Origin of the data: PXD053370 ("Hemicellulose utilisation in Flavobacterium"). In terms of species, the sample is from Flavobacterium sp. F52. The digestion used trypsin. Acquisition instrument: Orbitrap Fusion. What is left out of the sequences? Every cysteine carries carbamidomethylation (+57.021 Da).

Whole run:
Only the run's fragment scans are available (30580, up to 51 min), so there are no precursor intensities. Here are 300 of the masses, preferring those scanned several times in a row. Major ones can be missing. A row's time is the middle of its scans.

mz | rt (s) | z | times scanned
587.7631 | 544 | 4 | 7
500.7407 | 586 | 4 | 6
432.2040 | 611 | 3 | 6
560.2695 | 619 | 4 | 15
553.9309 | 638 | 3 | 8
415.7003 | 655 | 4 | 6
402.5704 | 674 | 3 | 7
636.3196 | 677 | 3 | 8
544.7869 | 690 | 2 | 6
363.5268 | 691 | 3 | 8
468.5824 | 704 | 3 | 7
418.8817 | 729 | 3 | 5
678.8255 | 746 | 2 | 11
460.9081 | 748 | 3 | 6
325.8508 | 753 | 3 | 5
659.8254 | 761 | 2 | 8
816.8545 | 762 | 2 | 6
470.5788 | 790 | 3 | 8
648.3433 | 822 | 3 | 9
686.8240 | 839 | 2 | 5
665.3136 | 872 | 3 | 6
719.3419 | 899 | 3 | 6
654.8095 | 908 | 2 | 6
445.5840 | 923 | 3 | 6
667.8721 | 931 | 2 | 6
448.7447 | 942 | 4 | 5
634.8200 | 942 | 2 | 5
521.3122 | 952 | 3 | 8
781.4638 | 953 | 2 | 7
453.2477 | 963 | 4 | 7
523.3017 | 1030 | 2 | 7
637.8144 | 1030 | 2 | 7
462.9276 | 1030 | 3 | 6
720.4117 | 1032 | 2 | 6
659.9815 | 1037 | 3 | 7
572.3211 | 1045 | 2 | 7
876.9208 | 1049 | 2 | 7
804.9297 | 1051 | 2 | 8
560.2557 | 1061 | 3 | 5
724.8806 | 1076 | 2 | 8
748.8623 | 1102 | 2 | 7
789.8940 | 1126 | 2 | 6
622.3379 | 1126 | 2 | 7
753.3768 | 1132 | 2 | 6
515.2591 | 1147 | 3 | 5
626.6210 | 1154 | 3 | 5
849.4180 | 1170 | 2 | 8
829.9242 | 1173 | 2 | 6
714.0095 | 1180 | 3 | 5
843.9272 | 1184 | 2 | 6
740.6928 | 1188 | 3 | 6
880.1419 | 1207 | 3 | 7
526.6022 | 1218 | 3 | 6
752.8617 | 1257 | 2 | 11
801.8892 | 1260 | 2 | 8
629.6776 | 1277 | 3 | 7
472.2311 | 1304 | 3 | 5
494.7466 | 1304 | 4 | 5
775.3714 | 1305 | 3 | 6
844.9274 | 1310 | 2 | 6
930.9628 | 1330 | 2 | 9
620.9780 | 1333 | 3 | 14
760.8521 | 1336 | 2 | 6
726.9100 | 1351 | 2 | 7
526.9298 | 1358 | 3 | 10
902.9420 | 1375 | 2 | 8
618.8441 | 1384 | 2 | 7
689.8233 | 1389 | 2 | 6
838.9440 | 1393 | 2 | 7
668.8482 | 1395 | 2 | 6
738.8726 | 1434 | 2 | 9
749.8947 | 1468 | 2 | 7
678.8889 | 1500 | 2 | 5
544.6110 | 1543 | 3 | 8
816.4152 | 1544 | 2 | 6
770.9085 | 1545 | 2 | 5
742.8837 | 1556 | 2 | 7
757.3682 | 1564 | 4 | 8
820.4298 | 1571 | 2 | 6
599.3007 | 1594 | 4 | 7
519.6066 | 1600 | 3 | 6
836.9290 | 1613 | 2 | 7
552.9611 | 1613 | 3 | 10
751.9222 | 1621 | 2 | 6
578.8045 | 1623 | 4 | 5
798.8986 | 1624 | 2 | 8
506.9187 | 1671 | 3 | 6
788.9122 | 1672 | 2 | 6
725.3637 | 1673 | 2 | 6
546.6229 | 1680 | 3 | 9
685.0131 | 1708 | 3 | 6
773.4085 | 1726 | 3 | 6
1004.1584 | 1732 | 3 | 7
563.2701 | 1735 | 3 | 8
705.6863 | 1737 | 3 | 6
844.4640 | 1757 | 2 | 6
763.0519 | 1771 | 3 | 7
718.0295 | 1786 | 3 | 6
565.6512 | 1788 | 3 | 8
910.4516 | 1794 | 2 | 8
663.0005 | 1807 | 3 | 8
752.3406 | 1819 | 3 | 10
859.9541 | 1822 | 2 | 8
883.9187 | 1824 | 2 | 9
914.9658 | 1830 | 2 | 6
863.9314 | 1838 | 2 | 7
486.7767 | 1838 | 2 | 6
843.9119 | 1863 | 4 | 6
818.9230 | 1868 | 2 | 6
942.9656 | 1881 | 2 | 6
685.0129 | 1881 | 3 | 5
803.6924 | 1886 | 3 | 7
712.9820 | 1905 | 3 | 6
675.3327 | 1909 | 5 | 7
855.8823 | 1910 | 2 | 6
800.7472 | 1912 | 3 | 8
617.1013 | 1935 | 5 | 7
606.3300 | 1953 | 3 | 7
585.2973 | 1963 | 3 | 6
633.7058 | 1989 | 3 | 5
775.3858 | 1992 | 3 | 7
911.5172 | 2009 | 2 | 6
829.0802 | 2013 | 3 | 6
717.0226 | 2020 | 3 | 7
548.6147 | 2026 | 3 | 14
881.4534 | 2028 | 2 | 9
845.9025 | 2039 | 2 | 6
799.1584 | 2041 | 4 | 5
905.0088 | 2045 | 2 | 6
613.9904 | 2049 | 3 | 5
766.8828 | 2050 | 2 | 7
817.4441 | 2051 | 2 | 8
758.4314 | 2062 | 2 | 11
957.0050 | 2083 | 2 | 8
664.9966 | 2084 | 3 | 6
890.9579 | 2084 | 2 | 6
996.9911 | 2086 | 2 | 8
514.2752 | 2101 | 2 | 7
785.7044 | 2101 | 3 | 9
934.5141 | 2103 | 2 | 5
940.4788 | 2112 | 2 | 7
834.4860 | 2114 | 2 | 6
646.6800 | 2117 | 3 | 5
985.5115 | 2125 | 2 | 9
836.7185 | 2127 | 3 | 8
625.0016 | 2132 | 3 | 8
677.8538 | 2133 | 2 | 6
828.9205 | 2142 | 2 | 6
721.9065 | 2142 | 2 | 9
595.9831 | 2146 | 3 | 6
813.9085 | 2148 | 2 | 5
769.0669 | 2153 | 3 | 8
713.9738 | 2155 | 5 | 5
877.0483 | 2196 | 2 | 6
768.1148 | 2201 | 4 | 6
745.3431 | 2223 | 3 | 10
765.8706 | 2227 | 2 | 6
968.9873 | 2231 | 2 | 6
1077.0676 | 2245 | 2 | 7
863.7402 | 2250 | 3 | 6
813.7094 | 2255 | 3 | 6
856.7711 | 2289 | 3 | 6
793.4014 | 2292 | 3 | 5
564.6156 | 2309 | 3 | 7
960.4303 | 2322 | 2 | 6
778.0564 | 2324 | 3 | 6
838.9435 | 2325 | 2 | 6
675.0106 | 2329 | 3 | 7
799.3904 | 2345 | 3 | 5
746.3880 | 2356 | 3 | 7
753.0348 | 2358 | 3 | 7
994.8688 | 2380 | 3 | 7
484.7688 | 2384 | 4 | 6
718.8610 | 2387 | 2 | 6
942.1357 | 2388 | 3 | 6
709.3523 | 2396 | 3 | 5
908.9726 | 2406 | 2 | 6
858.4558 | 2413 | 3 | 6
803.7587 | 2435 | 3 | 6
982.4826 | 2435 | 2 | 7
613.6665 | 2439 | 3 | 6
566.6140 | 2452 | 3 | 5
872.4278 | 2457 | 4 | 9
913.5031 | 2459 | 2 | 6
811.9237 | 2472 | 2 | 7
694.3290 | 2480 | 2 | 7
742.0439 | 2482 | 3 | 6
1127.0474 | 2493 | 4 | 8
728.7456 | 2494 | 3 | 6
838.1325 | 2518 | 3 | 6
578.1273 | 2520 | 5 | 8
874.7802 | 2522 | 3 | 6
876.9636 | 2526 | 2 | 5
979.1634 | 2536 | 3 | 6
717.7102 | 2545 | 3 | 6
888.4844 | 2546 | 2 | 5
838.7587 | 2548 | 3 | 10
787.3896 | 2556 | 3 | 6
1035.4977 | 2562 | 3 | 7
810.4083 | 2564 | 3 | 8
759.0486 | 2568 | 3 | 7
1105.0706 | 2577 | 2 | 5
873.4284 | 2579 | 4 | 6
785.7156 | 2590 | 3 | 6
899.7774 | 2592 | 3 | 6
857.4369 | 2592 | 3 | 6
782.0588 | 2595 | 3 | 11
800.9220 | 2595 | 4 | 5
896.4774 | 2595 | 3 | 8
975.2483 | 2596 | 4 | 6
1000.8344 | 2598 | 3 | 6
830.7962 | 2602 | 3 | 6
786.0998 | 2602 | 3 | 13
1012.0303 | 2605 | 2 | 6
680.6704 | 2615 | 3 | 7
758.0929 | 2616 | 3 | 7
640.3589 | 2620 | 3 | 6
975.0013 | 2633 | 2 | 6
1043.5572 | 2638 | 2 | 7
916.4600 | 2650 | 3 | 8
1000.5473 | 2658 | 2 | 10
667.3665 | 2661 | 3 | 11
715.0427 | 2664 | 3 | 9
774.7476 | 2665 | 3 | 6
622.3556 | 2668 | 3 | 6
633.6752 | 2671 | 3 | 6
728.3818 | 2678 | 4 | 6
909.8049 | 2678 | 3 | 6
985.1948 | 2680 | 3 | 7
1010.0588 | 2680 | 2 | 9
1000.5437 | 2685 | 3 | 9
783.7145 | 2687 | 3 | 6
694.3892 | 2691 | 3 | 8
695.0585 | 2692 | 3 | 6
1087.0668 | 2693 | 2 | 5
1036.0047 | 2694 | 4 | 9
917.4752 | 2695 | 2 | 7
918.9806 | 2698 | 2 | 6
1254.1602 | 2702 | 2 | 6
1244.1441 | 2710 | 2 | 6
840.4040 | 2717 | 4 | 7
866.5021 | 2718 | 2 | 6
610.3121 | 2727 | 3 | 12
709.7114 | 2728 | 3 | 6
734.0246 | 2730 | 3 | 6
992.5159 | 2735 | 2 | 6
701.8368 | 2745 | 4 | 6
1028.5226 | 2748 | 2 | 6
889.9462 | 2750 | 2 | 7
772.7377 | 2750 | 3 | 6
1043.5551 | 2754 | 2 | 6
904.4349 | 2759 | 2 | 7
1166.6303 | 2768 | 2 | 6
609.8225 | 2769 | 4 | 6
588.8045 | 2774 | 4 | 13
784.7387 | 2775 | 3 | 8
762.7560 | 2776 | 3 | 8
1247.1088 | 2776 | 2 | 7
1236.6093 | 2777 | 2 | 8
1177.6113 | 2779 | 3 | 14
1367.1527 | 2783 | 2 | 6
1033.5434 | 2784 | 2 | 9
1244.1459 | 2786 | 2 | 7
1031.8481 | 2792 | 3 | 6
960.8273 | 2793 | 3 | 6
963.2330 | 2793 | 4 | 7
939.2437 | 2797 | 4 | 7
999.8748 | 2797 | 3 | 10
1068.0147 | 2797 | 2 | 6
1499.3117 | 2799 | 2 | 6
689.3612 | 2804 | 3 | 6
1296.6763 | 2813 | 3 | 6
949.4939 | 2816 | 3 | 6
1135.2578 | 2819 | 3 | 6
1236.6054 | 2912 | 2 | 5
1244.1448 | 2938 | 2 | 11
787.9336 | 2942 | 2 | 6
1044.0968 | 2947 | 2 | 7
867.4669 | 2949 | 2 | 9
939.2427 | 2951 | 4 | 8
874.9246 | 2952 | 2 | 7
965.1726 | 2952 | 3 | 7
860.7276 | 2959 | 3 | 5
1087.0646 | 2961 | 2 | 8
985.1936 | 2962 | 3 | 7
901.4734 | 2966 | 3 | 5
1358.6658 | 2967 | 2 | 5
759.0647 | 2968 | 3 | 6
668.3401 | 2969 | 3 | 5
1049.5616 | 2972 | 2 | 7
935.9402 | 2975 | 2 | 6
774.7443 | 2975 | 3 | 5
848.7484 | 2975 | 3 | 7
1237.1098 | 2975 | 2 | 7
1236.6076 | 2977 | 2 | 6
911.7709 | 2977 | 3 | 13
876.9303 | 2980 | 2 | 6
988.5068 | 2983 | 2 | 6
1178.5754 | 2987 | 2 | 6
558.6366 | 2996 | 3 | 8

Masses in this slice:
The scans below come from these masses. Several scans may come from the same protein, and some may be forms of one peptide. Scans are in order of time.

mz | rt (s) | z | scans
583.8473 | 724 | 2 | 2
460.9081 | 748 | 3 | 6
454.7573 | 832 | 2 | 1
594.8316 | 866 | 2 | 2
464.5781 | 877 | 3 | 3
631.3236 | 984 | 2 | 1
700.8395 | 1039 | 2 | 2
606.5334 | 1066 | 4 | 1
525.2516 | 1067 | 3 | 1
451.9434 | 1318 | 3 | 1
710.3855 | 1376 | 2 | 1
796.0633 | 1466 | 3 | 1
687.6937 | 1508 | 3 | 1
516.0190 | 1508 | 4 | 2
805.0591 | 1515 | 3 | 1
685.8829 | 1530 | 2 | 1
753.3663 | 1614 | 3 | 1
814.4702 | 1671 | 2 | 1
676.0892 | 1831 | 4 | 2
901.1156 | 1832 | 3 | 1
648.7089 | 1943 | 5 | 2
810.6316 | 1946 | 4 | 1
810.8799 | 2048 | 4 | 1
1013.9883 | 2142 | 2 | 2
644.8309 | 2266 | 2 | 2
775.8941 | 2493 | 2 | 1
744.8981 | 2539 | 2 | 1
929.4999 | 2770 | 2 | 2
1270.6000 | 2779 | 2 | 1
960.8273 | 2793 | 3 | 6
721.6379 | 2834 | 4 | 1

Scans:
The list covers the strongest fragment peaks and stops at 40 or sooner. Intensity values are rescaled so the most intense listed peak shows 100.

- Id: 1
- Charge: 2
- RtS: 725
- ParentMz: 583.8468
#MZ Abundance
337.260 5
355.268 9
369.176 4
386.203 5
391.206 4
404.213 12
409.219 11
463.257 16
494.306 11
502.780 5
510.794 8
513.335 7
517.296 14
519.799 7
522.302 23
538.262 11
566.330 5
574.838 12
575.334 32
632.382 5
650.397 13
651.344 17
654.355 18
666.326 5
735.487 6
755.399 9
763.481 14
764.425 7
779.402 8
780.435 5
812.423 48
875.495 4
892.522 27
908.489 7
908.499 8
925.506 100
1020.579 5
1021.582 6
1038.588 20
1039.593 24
Fragment assignments:
- 925.506: y8
- 812.423: y7
- 575.334: precursor-NH3 2+
- 892.522: b8
- 1039.593: y9 M+1
- 1038.588: y9
- 654.355: y5
- 463.257: y8 2+
- 517.296: y4
- 763.481: b7
- 650.397: b6
- 574.838: precursor-H2O 2+
- 404.213: y3
- 409.219: int LGTH
- 755.399: y6
- 355.268: b3
- 510.794: b9 2+
- 519.799: y9 2+
- 513.335: b5
- 908.489: y8-NH3
- 1021.582: b9 M+1
- 735.487: a7
- 1020.579: b9
- 337.260: b3-H2O
- 386.203: y3-H2O
- 632.382: b6-H2O
- 875.495: b8-NH3
Best match: KILGTHIEQK [high]
From: Alanine--tRNA ligase (alaS, A0A444W134, Flavobacterium anhuiense)

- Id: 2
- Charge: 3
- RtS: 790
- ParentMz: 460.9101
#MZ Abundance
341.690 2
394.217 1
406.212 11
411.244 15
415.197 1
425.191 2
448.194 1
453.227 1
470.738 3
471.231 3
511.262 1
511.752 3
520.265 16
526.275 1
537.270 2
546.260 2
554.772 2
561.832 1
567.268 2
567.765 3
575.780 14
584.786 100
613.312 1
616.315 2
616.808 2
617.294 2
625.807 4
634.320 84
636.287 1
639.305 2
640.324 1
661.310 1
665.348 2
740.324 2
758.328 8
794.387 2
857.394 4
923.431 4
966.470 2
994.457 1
Fragment assignments:
- 584.786: y9 2+
- 634.320: y10 2+
- 520.265: y8 2+
- 411.244: y3
- 575.780: y9-H2O 2+
- 406.212: y6 2+
- 625.807: y10-NH3 2+
- 923.431: y7-NH3
- 511.752: y8-NH3 2+
- 341.690: y5 2+
- 665.348: y5-NH3
- 794.387: y6-NH3
- 394.217: y3-NH3
- 511.262: y8-H2O 2+
- 526.275: y4
Best match: IVEVEERDHVR [high]
From: tRNA nucleotidyltransferase (CCA-adding enzyme) (SAMN02927916_2930, A0ABY0LV06, Flavobacterium anhuiense)

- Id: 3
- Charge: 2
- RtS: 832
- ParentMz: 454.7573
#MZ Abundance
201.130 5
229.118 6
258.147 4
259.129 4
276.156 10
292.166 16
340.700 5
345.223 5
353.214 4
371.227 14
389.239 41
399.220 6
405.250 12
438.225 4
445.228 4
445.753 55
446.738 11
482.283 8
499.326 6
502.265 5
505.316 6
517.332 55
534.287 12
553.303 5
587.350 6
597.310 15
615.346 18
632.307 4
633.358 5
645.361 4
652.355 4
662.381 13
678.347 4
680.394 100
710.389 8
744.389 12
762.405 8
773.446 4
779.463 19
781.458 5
Fragment assignments:
- 680.394: y5
- 517.332: y4
- 445.753: precursor-H2O 2+
- 389.239: y3
- 779.463: y6
- 615.346: b5-H2O
- 292.166: int YK
- 371.227: y3-H2O
- 662.381: y5-H2O
- 744.389: b6-H2O
- 534.287: int YKLE
- 405.250: int YKL
- 276.156: y2
- 762.405: b6
- 499.326: y4-H2O
- 229.118: b2
- 633.358: b5
- 340.700: y5 2+
- 502.265: b4-H2O
- 258.147: y2-H2O
- 259.129: y2-NH3
Best match: EVYKLEK [high]
From: Biopolymer transporter ExbB (BWK62_05210, A0A246GC38, Flavobacterium columnare)
Probably mixed in: EAIDHGLR (2+), giving y3 345.223, y4 482.283, y5 597.310, y6 710.389

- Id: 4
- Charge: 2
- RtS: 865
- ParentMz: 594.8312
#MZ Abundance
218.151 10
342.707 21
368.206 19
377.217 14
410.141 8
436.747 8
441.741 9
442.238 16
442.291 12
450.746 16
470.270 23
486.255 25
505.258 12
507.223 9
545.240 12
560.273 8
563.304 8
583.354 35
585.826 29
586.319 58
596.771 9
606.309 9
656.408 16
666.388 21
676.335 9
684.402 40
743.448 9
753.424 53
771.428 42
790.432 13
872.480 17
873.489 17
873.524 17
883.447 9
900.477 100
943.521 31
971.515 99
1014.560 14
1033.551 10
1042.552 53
Fragment assignments:
- 900.477: b8
- 971.515: b9
- 586.319: precursor-NH3 2+
- 753.424: b7-H2O
- 1042.552: b10
- 771.428: b7
- 684.402: b6
- 583.354: b5
- 943.521: a9
- 585.826: precursor-H2O 2+
- 486.255: b9 2+
- 470.270: b4
- 666.388: b6-H2O
- 342.707: b6 2+
- 873.489: a8 M+1
- 872.480: a8
- 450.746: b8 2+
- 442.238: b8-NH3 2+
- 656.408: a6
- 1014.560: y10-H2O
- 377.217: b7-H2O 2+
- 790.432: y8
- 505.258: y5
- 218.151: y2
- 441.741: b8-H2O 2+
- 606.309: y6
- 883.447: b8-NH3
Best match: RIEAITSEAAK [high]
From: Alanine--tRNA ligase (alaS, A0A444W134, Flavobacterium anhuiense)

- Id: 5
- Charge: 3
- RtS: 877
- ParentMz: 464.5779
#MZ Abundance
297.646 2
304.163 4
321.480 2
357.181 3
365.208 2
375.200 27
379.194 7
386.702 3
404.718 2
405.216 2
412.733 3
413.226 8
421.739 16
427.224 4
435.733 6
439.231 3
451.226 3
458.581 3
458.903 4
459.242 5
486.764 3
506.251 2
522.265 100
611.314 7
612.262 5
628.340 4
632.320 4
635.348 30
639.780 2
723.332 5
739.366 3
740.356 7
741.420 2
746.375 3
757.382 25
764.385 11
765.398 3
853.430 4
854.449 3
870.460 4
Fragment assignments:
- 522.265: y4
- 635.348: y5
- 375.200: y3
- 757.382: b6
- 764.385: y6
- 379.194: b6 2+
- 611.314: b5-NH3
- 740.356: b6-NH3
- 435.733: b7 2+
- 459.242: precursor-NH3 3+ M+1
- 632.320: y10 2+
- 870.460: b7
- 427.224: b7-NH3 2+
- 628.340: b5
- 853.430: b7-NH3
- 458.903: precursor-NH3 3+
- 304.163: y2
- 458.581: precursor-H2O 3+
- 357.181: y3-H2O
- 746.375: y6-H2O
- 739.366: b6-H2O
Best match: KKQENELFAER [high]
From: Caldesmon (NU08_0490, A0A444W5J1, Flavobacterium anhuiense)

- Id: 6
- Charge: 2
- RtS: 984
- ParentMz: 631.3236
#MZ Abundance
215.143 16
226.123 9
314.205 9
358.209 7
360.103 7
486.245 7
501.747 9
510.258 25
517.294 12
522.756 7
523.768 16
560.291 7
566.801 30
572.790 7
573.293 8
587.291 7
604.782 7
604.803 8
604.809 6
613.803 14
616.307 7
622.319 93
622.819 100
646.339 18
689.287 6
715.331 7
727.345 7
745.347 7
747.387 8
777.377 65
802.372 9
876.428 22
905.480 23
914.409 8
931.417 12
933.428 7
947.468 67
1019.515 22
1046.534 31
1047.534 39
Fragment assignments:
- 622.819: precursor-NH3 2+
- 622.319: precursor-H2O 2+
- 777.377: y7
- 566.801: y10 2+
- 510.258: y9 2+
- 905.480: y8
- 1019.515: y9
- 646.339: y6
- 215.143: a2
- 517.294: y5
- 931.417: b8
- 802.372: b7
- 501.747: y9-NH3 2+
- 314.205: y3-NH3
- 616.307: b5
- 745.347: b6
- 522.756: b9 2+
- 727.345: b6-H2O
Best match: ELNKMEGEIAK [high]
From: Caldesmon (NU08_0490, A0A444W5J1, Flavobacterium anhuiense)

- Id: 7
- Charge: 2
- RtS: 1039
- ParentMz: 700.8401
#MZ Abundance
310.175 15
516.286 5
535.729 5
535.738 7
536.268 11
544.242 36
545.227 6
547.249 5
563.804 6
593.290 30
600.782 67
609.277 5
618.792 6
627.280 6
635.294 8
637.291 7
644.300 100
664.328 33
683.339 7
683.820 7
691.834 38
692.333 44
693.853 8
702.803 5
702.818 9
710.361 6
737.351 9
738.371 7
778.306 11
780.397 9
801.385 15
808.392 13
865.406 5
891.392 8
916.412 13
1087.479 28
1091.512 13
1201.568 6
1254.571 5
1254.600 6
Fragment assignments:
- 644.300: y12 2+
- 600.782: y11 2+
- 692.333: precursor-NH3 2+
- 691.834: precursor-H2O 2+
- 544.242: y10 2+
- 664.328: y6
- 593.290: y5
- 1087.479: y10
- 310.175: y2
- 801.385: y7
- 916.412: y8
- 1091.512: b11
- 808.392: b8
- 536.268: y4
- 780.397: a8
- 737.351: b7
- 635.294: y12-H2O 2+
- 535.729: y10-NH3 2+
- 1254.571: b12
- 865.406: b9
Best match: ISIGNDHAGPEYK [high]
From: Ribose 5-phosphate isomerase B (SAMN02927916_0892, A0ABY0LB64, Flavobacterium anhuiense)

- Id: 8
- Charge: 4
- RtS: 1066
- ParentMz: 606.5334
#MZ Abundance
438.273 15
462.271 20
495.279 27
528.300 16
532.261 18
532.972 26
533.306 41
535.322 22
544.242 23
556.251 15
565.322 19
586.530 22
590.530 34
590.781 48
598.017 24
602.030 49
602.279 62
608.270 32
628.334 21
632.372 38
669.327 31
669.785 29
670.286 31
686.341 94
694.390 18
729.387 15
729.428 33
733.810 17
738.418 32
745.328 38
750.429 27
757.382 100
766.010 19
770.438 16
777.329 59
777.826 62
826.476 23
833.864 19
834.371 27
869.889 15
Fragment assignments:
- 757.382: b7
- 686.341: b6
- 777.826: y12 2+ M+1
- 602.279: precursor-NH3 4+
- 777.329: y12 2+
- 602.030: precursor-H2O 4+
- 590.781: precursor-CH4SO 4+ M+1
- 745.328: y12-CH4SO 2+
- 590.530: precursor-CH4SO 4+
- 670.286: y10 2+ M+1
- 669.327: b12 2+
- 669.785: y10 2+
- 834.371: y13 2+ M+1
- 833.864: y13 2+
- 733.810: y11 2+
- 556.251: y13 3+
- 729.387: a7
Best match: GRELTEALSQHDFHEQNM[+15.9949]HK [fairly high]

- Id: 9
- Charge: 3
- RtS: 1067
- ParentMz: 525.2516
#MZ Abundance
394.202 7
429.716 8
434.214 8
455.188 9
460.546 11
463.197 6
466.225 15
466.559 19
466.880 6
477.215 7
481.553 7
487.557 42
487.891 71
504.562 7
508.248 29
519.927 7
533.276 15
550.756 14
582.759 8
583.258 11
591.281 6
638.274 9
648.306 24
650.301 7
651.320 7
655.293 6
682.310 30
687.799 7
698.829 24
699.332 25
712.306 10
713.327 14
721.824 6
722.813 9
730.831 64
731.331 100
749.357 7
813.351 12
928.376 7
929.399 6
Fragment assignments:
- 731.331: y13 2+ M+1
- 487.891: y13 3+ M+1
- 730.831: y13 2+
- 487.557: y13 3+
- 682.310: y12 2+
- 508.248: y4
- 699.332: y13-CH4SO 2+ M+1
- 698.829: y13-CH4SO 2+
- 648.306: y6-CH4SO
- 550.756: y10-CH4SO 2+
- 813.351: y7
- 583.258: y10 2+ M+1
- 712.306: y6
- 638.274: y11-NH3 2+
- 582.759: y10 2+
- 434.214: int PAQH
- 650.301: y12-CH4SO 2+
- 928.376: y8
- 749.357: y7-CH4SO
- 655.293: y5
- 721.824: y13-H2O 2+
Best match: LPAQHVDTGM[+15.9949]GFER [high]
From: Alanine--tRNA ligase (alaS, A0A444W134, Flavobacterium anhuiense)

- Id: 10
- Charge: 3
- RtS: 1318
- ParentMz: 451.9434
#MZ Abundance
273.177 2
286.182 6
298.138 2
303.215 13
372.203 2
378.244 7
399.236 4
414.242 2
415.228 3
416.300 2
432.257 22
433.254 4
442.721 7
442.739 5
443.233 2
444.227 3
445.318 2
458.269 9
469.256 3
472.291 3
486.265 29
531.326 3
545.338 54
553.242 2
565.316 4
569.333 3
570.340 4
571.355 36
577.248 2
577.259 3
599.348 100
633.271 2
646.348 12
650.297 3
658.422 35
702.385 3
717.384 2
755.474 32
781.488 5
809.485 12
Fragment assignments:
- 599.348: b5
- 545.338: y4
- 571.355: a5
- 658.422: y5
- 755.474: y6
- 486.265: b4
- 432.257: y3
- 303.215: y2
- 809.485: b7
- 458.269: a4
- 378.244: y6 2+
- 286.182: y2-NH3
- 781.488: a7
- 399.236: b3
- 415.228: y3-NH3
- 414.242: y3-H2O
Best match: IRESLPLIEKR [high]
From: Alanine--tRNA ligase (alaS, A0A444W134, Flavobacterium anhuiense)

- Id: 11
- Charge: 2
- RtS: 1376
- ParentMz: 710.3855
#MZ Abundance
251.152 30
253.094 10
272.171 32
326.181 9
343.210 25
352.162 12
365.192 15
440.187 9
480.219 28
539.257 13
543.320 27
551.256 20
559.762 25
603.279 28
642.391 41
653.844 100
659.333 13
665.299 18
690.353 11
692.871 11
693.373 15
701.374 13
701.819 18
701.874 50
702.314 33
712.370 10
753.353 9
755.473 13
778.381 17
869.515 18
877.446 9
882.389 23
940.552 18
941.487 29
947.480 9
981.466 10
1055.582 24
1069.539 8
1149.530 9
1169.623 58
Fragment assignments:
- 653.844: y12 2+
- 1169.623: y11
- 701.874: precursor-NH3 2+
- 642.391: y6
- 251.152: b2
- 480.219: b4
- 543.320: y5
- 343.210: y3
- 1055.582: y10
- 551.256: b5
- 940.552: y9
- 869.515: y8
- 665.299: b6
- 778.381: b7
- 365.192: b3
- 755.473: y7
- 701.374: precursor-H2O 2+
- 877.446: b8
- 326.181: y3-NH3
Best match: LHNDANIVSIPAR [high]
From: Ribose 5-phosphate isomerase B (SAMN02927916_0892, A0ABY0LB64, Flavobacterium anhuiense)

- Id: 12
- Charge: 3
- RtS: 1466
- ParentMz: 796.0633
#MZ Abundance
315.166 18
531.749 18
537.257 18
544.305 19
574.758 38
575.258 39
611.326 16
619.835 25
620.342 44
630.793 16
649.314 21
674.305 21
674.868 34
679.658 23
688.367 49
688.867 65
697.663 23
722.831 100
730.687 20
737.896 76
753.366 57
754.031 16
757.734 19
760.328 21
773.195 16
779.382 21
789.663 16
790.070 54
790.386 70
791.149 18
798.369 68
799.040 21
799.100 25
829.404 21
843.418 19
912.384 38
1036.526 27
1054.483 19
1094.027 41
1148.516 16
Fragment assignments:
- 722.831: y13 2+
- 737.896: b14 2+
- 790.386: precursor-NH3 3+
- 688.867: b13 2+ M+1
- 753.366: y21 3+
- 790.070: precursor-H2O 3+
- 688.367: b13 2+
- 1094.027: y20 2+
- 575.258: y10 2+ M+1
- 574.758: y10 2+
- 912.384: y8
- 1036.526: y19 2+
- 619.835: b12 2+
- 674.305: y12 2+
- 779.382: y14 2+
- 843.418: y15 2+
- 315.166: b3
- 611.326: b12-NH3 2+
- 1148.516: y10
Best match: KADGSLEKLPAQHVDTGMGFER [fairly high]
From: Alanine--tRNA ligase (alaS, A0A444W134, Flavobacterium anhuiense)

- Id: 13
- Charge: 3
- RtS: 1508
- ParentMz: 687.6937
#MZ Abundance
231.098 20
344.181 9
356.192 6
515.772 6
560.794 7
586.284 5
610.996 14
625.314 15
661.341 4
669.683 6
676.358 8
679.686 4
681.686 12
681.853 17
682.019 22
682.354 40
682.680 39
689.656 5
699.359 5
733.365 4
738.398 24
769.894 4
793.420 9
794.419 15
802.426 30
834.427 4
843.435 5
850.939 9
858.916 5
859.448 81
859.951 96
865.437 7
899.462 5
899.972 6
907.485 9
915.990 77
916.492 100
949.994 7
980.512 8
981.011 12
Fragment assignments:
- 916.492: y16 2+ M+1
- 859.951: y15 2+ M+1
- 859.448: y15 2+
- 915.990: y16 2+
- 682.354: precursor-NH3 3+ M+1
- 802.426: y14 2+
- 738.398: y13 2+
- 682.019: precursor-NH3 3+
- 231.098: b2
- 681.853: y12 2+
- 625.314: y11 2+
- 610.996: y16 3+
- 681.686: precursor-H2O 3+
- 981.011: y17 2+ M+1
- 344.181: b3
- 850.939: y15-NH3 2+
- 793.420: y14-H2O 2+
- 907.485: y16-NH3 2+
- 980.512: y17 2+
- 560.794: y10 2+
- 356.192: int INQ
- 699.359: b6
- 586.284: b5
- 733.365: y6
Best match: TEINQLIETGKTEEEAKK [high]

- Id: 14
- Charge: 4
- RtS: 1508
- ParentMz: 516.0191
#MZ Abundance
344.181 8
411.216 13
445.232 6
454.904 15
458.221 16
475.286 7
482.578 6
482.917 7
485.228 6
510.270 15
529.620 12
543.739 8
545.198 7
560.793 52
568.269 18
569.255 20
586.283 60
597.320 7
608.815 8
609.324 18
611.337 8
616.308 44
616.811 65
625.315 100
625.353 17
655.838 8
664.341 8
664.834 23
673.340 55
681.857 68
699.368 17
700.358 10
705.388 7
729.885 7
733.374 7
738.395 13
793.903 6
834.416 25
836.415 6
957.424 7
Same neutral mass as scan 13, in a different charge state and at about the same time. Shared peaks include that scan's b3, b5, b6, y6, y10 2+, y11 2+, y12 2+ and y13 2+.
Fragment assignments:
- 625.315: y11 2+
- 681.857: y12 2+
- 616.811: y11-NH3 2+
- 586.283: b5
- 673.340: y12-NH3 2+
- 560.793: y10 2+
- 616.308: y11-H2O 2+
- 834.416: y7
- 569.255: b5-NH3
- 568.269: b5-H2O
- 699.368: b6
- 458.221: b4
- 454.904: y12 3+
- 510.270: y9 2+
- 738.395: y13 2+
- 344.181: b3
- 655.838: b12-H2O 2+
- 733.374: y6
- 729.885: y13-NH3 2+
- 475.286: y4
- 793.903: b14 2+
Best match: TEINQLIETGKTEEEAKK [high]

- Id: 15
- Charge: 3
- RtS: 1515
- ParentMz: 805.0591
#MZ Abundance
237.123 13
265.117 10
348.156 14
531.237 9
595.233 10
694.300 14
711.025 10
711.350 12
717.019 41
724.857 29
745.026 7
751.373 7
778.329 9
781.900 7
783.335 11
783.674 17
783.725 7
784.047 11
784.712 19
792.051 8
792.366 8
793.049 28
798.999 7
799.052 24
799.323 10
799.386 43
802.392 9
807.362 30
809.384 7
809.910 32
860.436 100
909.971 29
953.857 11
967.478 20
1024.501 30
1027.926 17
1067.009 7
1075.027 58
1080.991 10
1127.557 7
Fragment assignments:
- 860.436: y15 2+
- 1075.027: y19 2+
- 799.386: precursor-NH3 3+
- 717.019: y19 3+
- 809.910: y14 2+
- 1024.501: y18 2+
- 909.971: y16 2+
- 724.857: y12 2+
- 799.052: precursor-H2O 3+
- 967.478: y17 2+
- 694.300: b6
- 348.156: b3-H2O
- 237.123: a2
- 595.233: b5
- 265.117: b2
- 778.329: b7-NH3
- 783.725: precursor-CH4SO 3+
Best match: YTTNDVTGISEEQNKM[+15.9949]NIAIR [fairly high]
From: Alanine--tRNA ligase (alaS, A0A444W134, Flavobacterium anhuiense)

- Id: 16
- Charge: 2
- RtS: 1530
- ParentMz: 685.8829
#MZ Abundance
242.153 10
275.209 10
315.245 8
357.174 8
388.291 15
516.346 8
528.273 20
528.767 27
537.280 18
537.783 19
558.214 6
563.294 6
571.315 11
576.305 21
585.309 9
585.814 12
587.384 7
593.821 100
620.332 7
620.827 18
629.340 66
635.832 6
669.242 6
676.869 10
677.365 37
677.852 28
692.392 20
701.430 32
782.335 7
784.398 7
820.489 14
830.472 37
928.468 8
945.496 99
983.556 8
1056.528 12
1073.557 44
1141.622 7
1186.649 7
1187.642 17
Fragment assignments:
- 593.821: y10 2+
- 945.496: y8
- 629.340: y11 2+
- 1073.557: y9
- 830.472: y7
- 677.365: precursor-NH3 2+
- 701.430: y6
- 528.767: y9-NH3 2+
- 528.273: y9-H2O 2+
- 537.783: y9 2+ M+1
- 620.827: y11-NH3 2+
- 537.280: y9 2+
- 388.291: y3
- 1056.528: y9-NH3
- 585.814: y10-NH3 2+ M+1
- 676.869: precursor-H2O 2+
- 275.209: y2
- 585.309: y10-NH3 2+
- 516.346: y4
- 357.174: int LQD
- 928.468: y8-NH3
- 620.332: y11-H2O 2+
- 587.384: y5
- 1186.649: y10
- 784.398: b7
Best match: LALQDENAQLKK [high]
From: Alanine--tRNA ligase (alaS, A0A444W134, Flavobacterium anhuiense)

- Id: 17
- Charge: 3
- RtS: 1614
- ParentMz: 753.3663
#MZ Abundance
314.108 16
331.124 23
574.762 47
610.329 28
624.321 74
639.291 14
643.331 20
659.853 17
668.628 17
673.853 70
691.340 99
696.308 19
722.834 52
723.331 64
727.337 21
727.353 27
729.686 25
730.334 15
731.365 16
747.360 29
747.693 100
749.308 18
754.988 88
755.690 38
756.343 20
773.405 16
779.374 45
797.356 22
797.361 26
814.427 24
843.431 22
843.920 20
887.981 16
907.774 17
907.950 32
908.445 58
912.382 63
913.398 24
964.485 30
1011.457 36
Relative to scan 12, this peptide measures about 128.09 Da lighter. Recurring here: that scan's y8, y10 2+, y13 2+, y14 2+ and y15 2+. Shifted by that mass, divided by the ion's charge: scan 12's b13 2+ to 624.321 (b12 2+ here), b14 2+ to 673.853 (b13 2+ here).
Fragment assignments:
- 747.693: precursor-NH3 3+
- 691.340: y19 3+
- 624.321: b12 2+
- 673.853: b13 2+
- 723.331: y13 2+ M+1
- 912.382: y8
- 908.445: y16 2+ M+1
- 722.834: y13 2+
- 574.762: y10 2+
- 779.374: y14 2+
- 1011.457: y9
- 907.950: y16 2+
- 964.485: y17 2+
- 747.360: precursor-H2O 3+
- 797.361: y7
- 729.686: y20 3+
- 814.427: b8
- 331.124: b4
- 843.431: y15 2+
- 696.308: y6
- 731.365: b14 2+
- 639.291: y5
Best match: ADGSLEKLPAQHVDTGMGFER [high]
From: Alanine--tRNA ligase (alaS, A0A444W134, Flavobacterium anhuiense)

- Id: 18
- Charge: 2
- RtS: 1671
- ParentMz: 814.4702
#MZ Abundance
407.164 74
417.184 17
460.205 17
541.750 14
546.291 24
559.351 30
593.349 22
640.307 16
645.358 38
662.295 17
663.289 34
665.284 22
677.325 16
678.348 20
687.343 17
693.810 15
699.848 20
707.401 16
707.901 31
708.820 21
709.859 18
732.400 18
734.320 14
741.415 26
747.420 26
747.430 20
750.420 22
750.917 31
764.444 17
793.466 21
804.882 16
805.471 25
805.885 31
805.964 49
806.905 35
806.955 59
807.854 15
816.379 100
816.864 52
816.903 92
Fragment assignments:
- 805.964: precursor-NH3 2+
- 559.351: y5
- 741.415: b13 2+
- 805.471: precursor-H2O 2+
- 593.349: y10 2+
- 732.400: b13-H2O 2+
- 707.401: y12 2+
Best match: TLIDEDRIILGNKK [fairly high]
From: Alanine--tRNA ligase (alaS, A0A444W134, Flavobacterium anhuiense)

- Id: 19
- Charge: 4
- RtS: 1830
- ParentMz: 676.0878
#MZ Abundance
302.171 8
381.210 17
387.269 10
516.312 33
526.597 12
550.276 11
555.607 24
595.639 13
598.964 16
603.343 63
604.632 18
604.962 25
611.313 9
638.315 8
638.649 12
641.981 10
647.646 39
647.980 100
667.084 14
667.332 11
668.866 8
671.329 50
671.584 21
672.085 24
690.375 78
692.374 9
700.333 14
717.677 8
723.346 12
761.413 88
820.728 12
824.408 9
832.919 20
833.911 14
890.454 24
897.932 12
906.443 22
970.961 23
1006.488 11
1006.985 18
Fragment assignments:
- 761.413: y7
- 690.375: y6
- 603.343: y5
- 671.329: b18 3+
- 647.646: b17 3+
- 516.312: y4
- 604.962: b16 3+ M+1
- 555.607: b15 3+
- 890.454: y8
- 970.961: b17 2+
- 906.443: b16 2+
- 671.584: precursor-H2O 4+
- 832.919: b15 2+
- 1006.985: b18 2+ M+1
- 604.632: b16 3+
- 381.210: y7 2+
- 700.333: b19 3+
- 897.932: b16-NH3 2+
- 820.728: y22 3+
- 526.597: b14 3+
- 1006.488: b18 2+
- 387.269: y3
- 611.313: b11 2+
- 824.408: b8-H2O
- 302.171: y5 2+
Best match: IKEGIDDAKHNLQDSFEASSEVLR [fairly high]

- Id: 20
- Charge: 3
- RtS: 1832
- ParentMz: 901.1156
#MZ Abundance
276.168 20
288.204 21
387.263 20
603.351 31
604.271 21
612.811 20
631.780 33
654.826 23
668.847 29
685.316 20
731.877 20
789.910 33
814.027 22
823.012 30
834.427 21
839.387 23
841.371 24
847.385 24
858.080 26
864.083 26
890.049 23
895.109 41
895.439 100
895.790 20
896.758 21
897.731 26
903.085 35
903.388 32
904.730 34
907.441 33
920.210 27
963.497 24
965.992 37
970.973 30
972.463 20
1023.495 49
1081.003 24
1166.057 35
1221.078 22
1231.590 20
Fragment assignments:
- 895.439: precursor-NH3 3+
- 1023.495: y18 2+
- 895.109: precursor-H2O 3+
- 965.992: y17 2+
- 1166.057: y21 2+
- 603.351: y5
- 970.973: b17 2+
- 1081.003: y19 2+
- 288.204: y2
- 731.877: b13 2+
Best match: IKEGIDDAKHNLQDSFEASSEVLR [fairly high]

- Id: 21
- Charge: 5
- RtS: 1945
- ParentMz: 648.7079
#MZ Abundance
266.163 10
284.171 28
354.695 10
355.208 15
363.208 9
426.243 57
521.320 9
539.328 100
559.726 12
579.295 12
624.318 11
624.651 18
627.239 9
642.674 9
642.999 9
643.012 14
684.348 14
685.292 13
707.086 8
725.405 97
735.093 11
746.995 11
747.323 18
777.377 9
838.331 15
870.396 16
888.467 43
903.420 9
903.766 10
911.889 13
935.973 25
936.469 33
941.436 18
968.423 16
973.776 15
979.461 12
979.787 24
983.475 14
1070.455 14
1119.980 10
Fragment assignments:
- 539.328: y5
- 725.405: y6
- 426.243: y4
- 888.467: y7
- 936.469: y16 2+ M+1
- 284.171: y2
- 935.973: y16 2+
- 979.787: y25 3+ M+1
- 747.323: b20 3+ M+1
- 624.651: y16 3+ M+1
- 941.436: y24 3+
- 355.208: y3
- 685.292: b12 2+
- 559.726: b10-NH3 2+
- 979.461: y25 3+
- 624.318: y16 3+
- 746.995: b20 3+
- 266.163: y2-H2O
- 1119.980: b20 2+
- 354.695: y6-NH3 2+
- 903.420: y23 3+
- 363.208: y6 2+
Best match: VGFNNSEYHSYAPEANKNTDLYWLAAHK [fairly high]

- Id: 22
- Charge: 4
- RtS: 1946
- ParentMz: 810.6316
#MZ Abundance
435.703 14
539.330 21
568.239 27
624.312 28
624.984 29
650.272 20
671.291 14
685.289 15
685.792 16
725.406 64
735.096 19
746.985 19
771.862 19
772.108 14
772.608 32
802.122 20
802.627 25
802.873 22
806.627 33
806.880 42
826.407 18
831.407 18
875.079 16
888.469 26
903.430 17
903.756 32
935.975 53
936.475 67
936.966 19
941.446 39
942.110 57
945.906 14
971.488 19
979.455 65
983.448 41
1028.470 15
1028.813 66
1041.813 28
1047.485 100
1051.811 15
The same neutral mass as scan 21, at another charge and at about the same time. The peaks in common include scan 21's y5, y6, y7, y16 2+, y16 3+, y23 3+, y24 3+ and y25 3+.
Fragment assignments:
- 1047.485: y27 3+
- 936.475: y16 2+ M+1
- 979.455: y25 3+
- 725.406: y6
- 935.975: y16 2+
- 941.446: y24 3+
- 624.312: y16 3+
- 568.239: b10 2+
- 888.469: y7
- 539.330: y5
- 971.488: y17 2+
- 746.985: b20 3+
- 831.407: y21 3+
- 903.430: y23 3+
- 685.792: b12 2+ M+1
- 685.289: b12 2+
- 1028.470: y26 3+
- 945.906: b17-H2O 2+
Best match: VGFNNSEYHSYAPEANKNTDLYWLAAHK [fairly high]

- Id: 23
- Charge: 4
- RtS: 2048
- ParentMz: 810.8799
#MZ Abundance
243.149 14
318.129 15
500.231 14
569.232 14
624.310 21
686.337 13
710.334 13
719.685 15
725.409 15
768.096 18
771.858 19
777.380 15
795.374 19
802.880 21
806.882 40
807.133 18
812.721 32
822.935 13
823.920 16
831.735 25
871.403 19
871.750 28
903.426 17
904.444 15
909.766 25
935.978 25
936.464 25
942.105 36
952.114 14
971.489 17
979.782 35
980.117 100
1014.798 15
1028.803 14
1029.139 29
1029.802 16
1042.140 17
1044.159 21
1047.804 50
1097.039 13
Fragment assignments:
- 980.117: y25 3+ M+1
- 1047.804: y27 3+
- 979.782: y25 3+
- 1029.139: y26 3+ M+1
- 935.978: y16 2+
- 624.310: y16 3+
- 771.858: y26 4+
- 903.426: y23 3+
- 971.489: y17 2+
- 725.409: y6
- 1028.803: y26 3+
- 822.935: y14 2+
Best match: VGFNN[+0.9840]SEYHSYAPEANKNTDLYWLAAHK [very low] / VGFN[+0.9840]NSEYHSYAPEANKNTDLYWLAAHK [very low] / VGFNNSEYHSYAPEANKNTDLYWLAAHK picked at isotope +1 [very low] / VGFNNSEYHSYAPEAN[+0.9840]KNTDLYWLAAHK [very low]

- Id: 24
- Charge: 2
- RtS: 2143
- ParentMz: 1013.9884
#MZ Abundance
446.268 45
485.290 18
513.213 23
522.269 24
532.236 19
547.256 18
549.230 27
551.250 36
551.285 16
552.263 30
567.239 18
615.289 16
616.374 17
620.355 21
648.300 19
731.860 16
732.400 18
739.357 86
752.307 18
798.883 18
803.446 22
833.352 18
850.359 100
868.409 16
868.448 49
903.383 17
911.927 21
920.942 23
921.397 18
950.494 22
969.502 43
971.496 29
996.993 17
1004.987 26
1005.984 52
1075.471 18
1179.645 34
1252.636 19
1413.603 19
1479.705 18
Fragment assignments:
- 739.357: y14 2+
- 446.268: y4
- 969.502: y10-H2O
- 1004.987: precursor-H2O 2+
- 920.942: y17 2+
- 911.927: y17-H2O 2+
- 532.236: b5-H2O
- 921.397: b8-H2O
- 616.374: y6
Best match: VSFDTPEYTANADGIGTLR [low]

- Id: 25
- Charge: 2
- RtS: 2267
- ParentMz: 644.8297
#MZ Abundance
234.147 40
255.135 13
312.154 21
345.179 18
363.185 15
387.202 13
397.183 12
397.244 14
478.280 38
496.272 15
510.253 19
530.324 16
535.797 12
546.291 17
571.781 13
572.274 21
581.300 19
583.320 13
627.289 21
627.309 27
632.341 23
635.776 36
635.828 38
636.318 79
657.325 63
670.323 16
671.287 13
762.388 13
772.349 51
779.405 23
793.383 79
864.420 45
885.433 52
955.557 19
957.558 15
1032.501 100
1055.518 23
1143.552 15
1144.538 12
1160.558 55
Fragment assignments:
- 1032.501: y8
- 636.318: precursor-NH3 2+
- 657.325: y5
- 1160.558: y9
- 885.433: y7
- 772.349: y6
- 234.147: y2
- 635.828: precursor-H2O 2+
- 1055.518: b8
- 779.405: b6
- 632.341: b5
- 572.274: y9-NH3 2+
- 510.253: y4
- 345.179: y3-H2O
- 363.185: y3
- 762.388: b6-NH3
- 387.202: b3-NH3
- 571.781: b9 2+
Best match: KQFLDFFESK [high]
From: Alanine--tRNA ligase (alaS, A0A444W134, Flavobacterium anhuiense)

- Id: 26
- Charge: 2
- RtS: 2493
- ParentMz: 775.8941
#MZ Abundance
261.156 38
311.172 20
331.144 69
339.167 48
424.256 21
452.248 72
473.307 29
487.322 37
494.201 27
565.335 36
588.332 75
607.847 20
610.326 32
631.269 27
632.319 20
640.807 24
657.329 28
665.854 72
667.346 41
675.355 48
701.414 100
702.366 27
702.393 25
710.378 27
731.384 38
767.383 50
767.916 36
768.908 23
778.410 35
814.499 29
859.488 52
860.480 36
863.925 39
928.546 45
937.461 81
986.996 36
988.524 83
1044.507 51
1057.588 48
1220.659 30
Fragment assignments:
- 701.414: y6
- 588.332: y5
- 665.854: y11-H2O 2+
- 331.144: b3
- 767.383: precursor-NH3 2+
- 1057.588: y9
- 928.546: y8
- 261.156: y2
- 1220.659: y10
- 473.307: y4
- 814.499: y7
- 494.201: b4
- 710.378: y12 2+
Best match: MAQYENLLDVLNK [high]

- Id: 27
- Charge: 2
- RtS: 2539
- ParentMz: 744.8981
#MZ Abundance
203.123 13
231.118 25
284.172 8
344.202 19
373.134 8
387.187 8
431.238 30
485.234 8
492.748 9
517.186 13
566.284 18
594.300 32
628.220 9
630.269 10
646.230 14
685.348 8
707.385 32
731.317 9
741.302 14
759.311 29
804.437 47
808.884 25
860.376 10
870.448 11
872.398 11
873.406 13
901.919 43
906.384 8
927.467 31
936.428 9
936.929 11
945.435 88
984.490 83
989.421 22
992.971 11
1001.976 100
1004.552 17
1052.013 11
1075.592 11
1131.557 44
Fragment assignments:
- 804.437: y6
- 707.385: y5
- 1004.552: y8
- 1075.592: y9
- 485.234: b5
- 685.348: b7
Best match: VGEQASLPFLNWK [fairly high]
Probably mixed in: MVLSGEGADELFGGYLYFHK (3+), giving y2 284.172, b3 344.202, y3 431.238, y4 594.300, b9 860.376, y6 870.448, y7 927.467, y8 984.490, b10 989.421, y9 1131.557

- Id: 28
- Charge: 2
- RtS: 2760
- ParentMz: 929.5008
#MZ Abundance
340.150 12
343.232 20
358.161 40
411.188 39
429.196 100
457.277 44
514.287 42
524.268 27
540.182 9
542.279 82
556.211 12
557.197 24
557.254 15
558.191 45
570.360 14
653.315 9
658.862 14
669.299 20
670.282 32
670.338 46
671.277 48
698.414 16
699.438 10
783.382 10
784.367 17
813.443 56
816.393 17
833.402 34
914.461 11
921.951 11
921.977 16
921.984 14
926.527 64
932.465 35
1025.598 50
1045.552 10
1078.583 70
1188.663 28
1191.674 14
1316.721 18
Fragment assignments:
- 429.196: b4
- 542.279: b5
- 926.527: y8
- 813.443: y7
- 1025.598: y9
- 670.338: b6
- 457.277: y4
- 514.287: a5
- 358.161: b3
- 411.188: b4-H2O
- 932.465: b8
- 833.402: b7
- 1188.663: y10
- 524.268: b5-H2O
- 343.232: y3
- 1316.721: y11
- 698.414: y6
- 658.862: y11 2+
- 570.360: y5
- 340.150: b3-H2O
- 914.461: b8-H2O
- 1045.552: b9
- 653.315: b6-NH3
Best match: ELDAIQYVIDQINPVK [high]

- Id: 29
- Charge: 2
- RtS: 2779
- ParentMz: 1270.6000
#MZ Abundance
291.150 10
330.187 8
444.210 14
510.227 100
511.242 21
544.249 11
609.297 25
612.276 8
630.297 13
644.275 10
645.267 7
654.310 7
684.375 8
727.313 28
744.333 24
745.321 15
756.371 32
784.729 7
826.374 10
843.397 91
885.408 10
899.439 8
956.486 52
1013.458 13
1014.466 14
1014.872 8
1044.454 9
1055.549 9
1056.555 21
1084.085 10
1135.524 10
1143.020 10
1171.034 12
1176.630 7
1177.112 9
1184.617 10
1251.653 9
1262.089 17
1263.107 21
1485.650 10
Fragment assignments:
- 510.227: y4
- 843.397: b8
- 956.486: b9
- 756.371: y6
- 727.313: b7-NH3
- 609.297: y5
- 744.333: b7
- 1262.089: precursor-NH3 2+
- 444.210: b5
- 1014.466: y8 M+1
- 630.297: b6
- 1013.458: y8
- 885.408: y7
- 826.374: b8-NH3
- 1184.617: b11
- 1485.650: y12
- 1055.549: b10
- 612.276: b6-H2O
Best match: VTAGDWNVLVEDDIQEFVGYDR [low] / VTAGDWNVIVEDDIQEFVGYDR [low]
From: Alanine--tRNA ligase (alaS, A0A444W134, Flavobacterium anhuiense)

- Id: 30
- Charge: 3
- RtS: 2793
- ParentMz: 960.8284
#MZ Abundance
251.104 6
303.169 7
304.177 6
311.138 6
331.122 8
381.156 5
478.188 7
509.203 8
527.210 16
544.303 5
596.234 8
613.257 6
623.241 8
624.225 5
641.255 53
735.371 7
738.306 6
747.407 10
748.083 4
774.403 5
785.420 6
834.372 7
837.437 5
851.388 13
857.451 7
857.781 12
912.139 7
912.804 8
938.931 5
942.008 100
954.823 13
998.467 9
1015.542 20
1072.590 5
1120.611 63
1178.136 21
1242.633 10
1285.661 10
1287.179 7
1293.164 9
Fragment assignments:
- 942.008: y17 2+
- 1120.611: y20 2+
- 641.255: b5
- 1015.542: y18 2+
- 527.210: b4
- 954.823: precursor-H2O 3+
- 851.388: b7
- 857.781: y23 3+ M+1
- 1285.661: y23 2+
- 998.467: b8
- 331.122: int SEN
- 623.241: b5-H2O
- 509.203: b4-H2O
- 857.451: y23 3+
- 834.372: b7-NH3
- 251.104: int YS
- 738.306: b6
- 311.138: b2
- 613.257: a5
- 624.225: b5-NH3
- 544.303: y9 2+
Best match: FYSENPLFPIANTIADINIDMIGRR [fairly high]

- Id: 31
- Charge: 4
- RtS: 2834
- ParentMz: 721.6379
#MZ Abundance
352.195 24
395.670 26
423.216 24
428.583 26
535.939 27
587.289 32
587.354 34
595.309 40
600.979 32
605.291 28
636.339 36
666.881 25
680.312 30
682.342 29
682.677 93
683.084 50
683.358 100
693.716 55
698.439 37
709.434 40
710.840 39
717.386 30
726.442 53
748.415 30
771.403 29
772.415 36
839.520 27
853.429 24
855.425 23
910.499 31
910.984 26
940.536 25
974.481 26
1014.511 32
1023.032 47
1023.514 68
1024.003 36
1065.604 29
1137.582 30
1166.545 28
Fragment assignments:
- 726.442: b7
- 1023.032: y18 2+
- 710.840: y12 2+
- 698.439: a7
- 1014.511: y18-NH3 2+
- 717.386: precursor-NH3 4+
- 682.342: y18 3+
- 1065.604: b10
- 839.520: b8
- 974.481: y17 2+
- 853.429: y15 2+
Best match: TGLLDLILPELTALNQVEEIEGHTHK [low] / TGLLDIILPELTALNQVEEIEGHTHK [very low]
From: tRNA nucleotidyltransferase (CCA-adding enzyme) (SAMN02927916_2930, A0ABY0LV06, Flavobacterium anhuiense), if the peptide is right

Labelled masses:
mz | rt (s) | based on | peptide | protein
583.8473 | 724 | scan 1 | KILGTHIEQK | alaS
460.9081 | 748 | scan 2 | IVEVEERDHVR | tRNA nucleotidyltransferase (CCA-adding enzyme) (A0ABY0LV06)
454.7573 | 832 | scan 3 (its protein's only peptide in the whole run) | EVYKLEK | Biopolymer transporter ExbB (A0A246GC38) (rests on one peptide)
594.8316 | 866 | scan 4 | RIEAITSEAAK | alaS
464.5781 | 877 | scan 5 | KKQENELFAER | Caldesmon (A0A444W5J1)
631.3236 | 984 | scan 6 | ELNKMEGEIAK | Caldesmon (A0A444W5J1)
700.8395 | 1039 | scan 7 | ISIGNDHAGPEYK | Ribose 5-phosphate isomerase B (A0ABY0LB64)
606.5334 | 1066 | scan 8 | GRELTEALSQHDFHEQNM[+15.9949]HK | -
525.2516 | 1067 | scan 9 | LPAQHVDTGM[+15.9949]GFER | alaS
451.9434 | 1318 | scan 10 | IRESLPLIEKR | alaS
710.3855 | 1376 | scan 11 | LHNDANIVSIPAR | Ribose 5-phosphate isomerase B (A0ABY0LB64)
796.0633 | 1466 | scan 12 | KADGSLEKLPAQHVDTGMGFER | alaS
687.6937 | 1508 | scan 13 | TEINQLIETGKTEEEAKK | -
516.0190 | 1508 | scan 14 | TEINQLIETGKTEEEAKK | -
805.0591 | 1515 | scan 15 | YTTNDVTGISEEQNKM[+15.9949]NIAIR | alaS
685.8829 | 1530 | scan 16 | LALQDENAQLKK | alaS
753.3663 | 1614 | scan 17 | ADGSLEKLPAQHVDTGMGFER | alaS
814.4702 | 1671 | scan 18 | TLIDEDRIILGNKK | alaS
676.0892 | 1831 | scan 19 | IKEGIDDAKHNLQDSFEASSEVLR | -
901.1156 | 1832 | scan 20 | IKEGIDDAKHNLQDSFEASSEVLR | -
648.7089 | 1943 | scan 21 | VGFNNSEYHSYAPEANKNTDLYWLAAHK | -
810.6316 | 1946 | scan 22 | VGFNNSEYHSYAPEANKNTDLYWLAAHK | -
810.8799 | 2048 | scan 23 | VGFNN[+0.9840]SEYHSYAPEANKNTDLYWLAAHK (only a guess) | -
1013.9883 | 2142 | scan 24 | VSFDTPEYTANADGIGTLR (uncertain) | -
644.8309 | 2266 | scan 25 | KQFLDFFESK | alaS
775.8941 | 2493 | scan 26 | MAQYENLLDVLNK | -
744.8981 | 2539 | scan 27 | VGEQASLPFLNWK | -
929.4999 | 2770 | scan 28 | ELDAIQYVIDQINPVK | -
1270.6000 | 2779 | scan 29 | VTAGDWNVLVEDDIQEFVGYDR (I or L uncertain) | alaS
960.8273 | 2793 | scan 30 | FYSENPLFPIANTIADINIDMIGRR | -
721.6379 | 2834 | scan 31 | TGLLDLILPELTALNQVEEIEGHTHK (only a guess) | tRNA nucleotidyltransferase (CCA-adding enzyme) (A0ABY0LV06), if the peptide is right

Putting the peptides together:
- Scans 1, 4, 9, 10, 12, 15, 16, 17, 18, 25 and 29: 11 peptides of Alanine--tRNA ligase (alaS, A0A444W134, Flavobacterium anhuiense). These scans cover residues 8-17, 149-162, 220-241, 273-293, 454-475, 583-592, 627-637, 701-711 and 739-750 of its 879 residues.
- Scans 5 and 6: 2 peptides of Caldesmon (NU08_0490, A0A444W5J1, Flavobacterium anhuiense). These scans cover residues 63-73 and 117-127 of its 428 residues.
- Scans 7 and 11: 2 peptides of Ribose 5-phosphate isomerase B (SAMN02927916_0892, A0ABY0LB64, Flavobacterium anhuiense). These scans cover residues 3-15 and 97-109 of its 143 residues.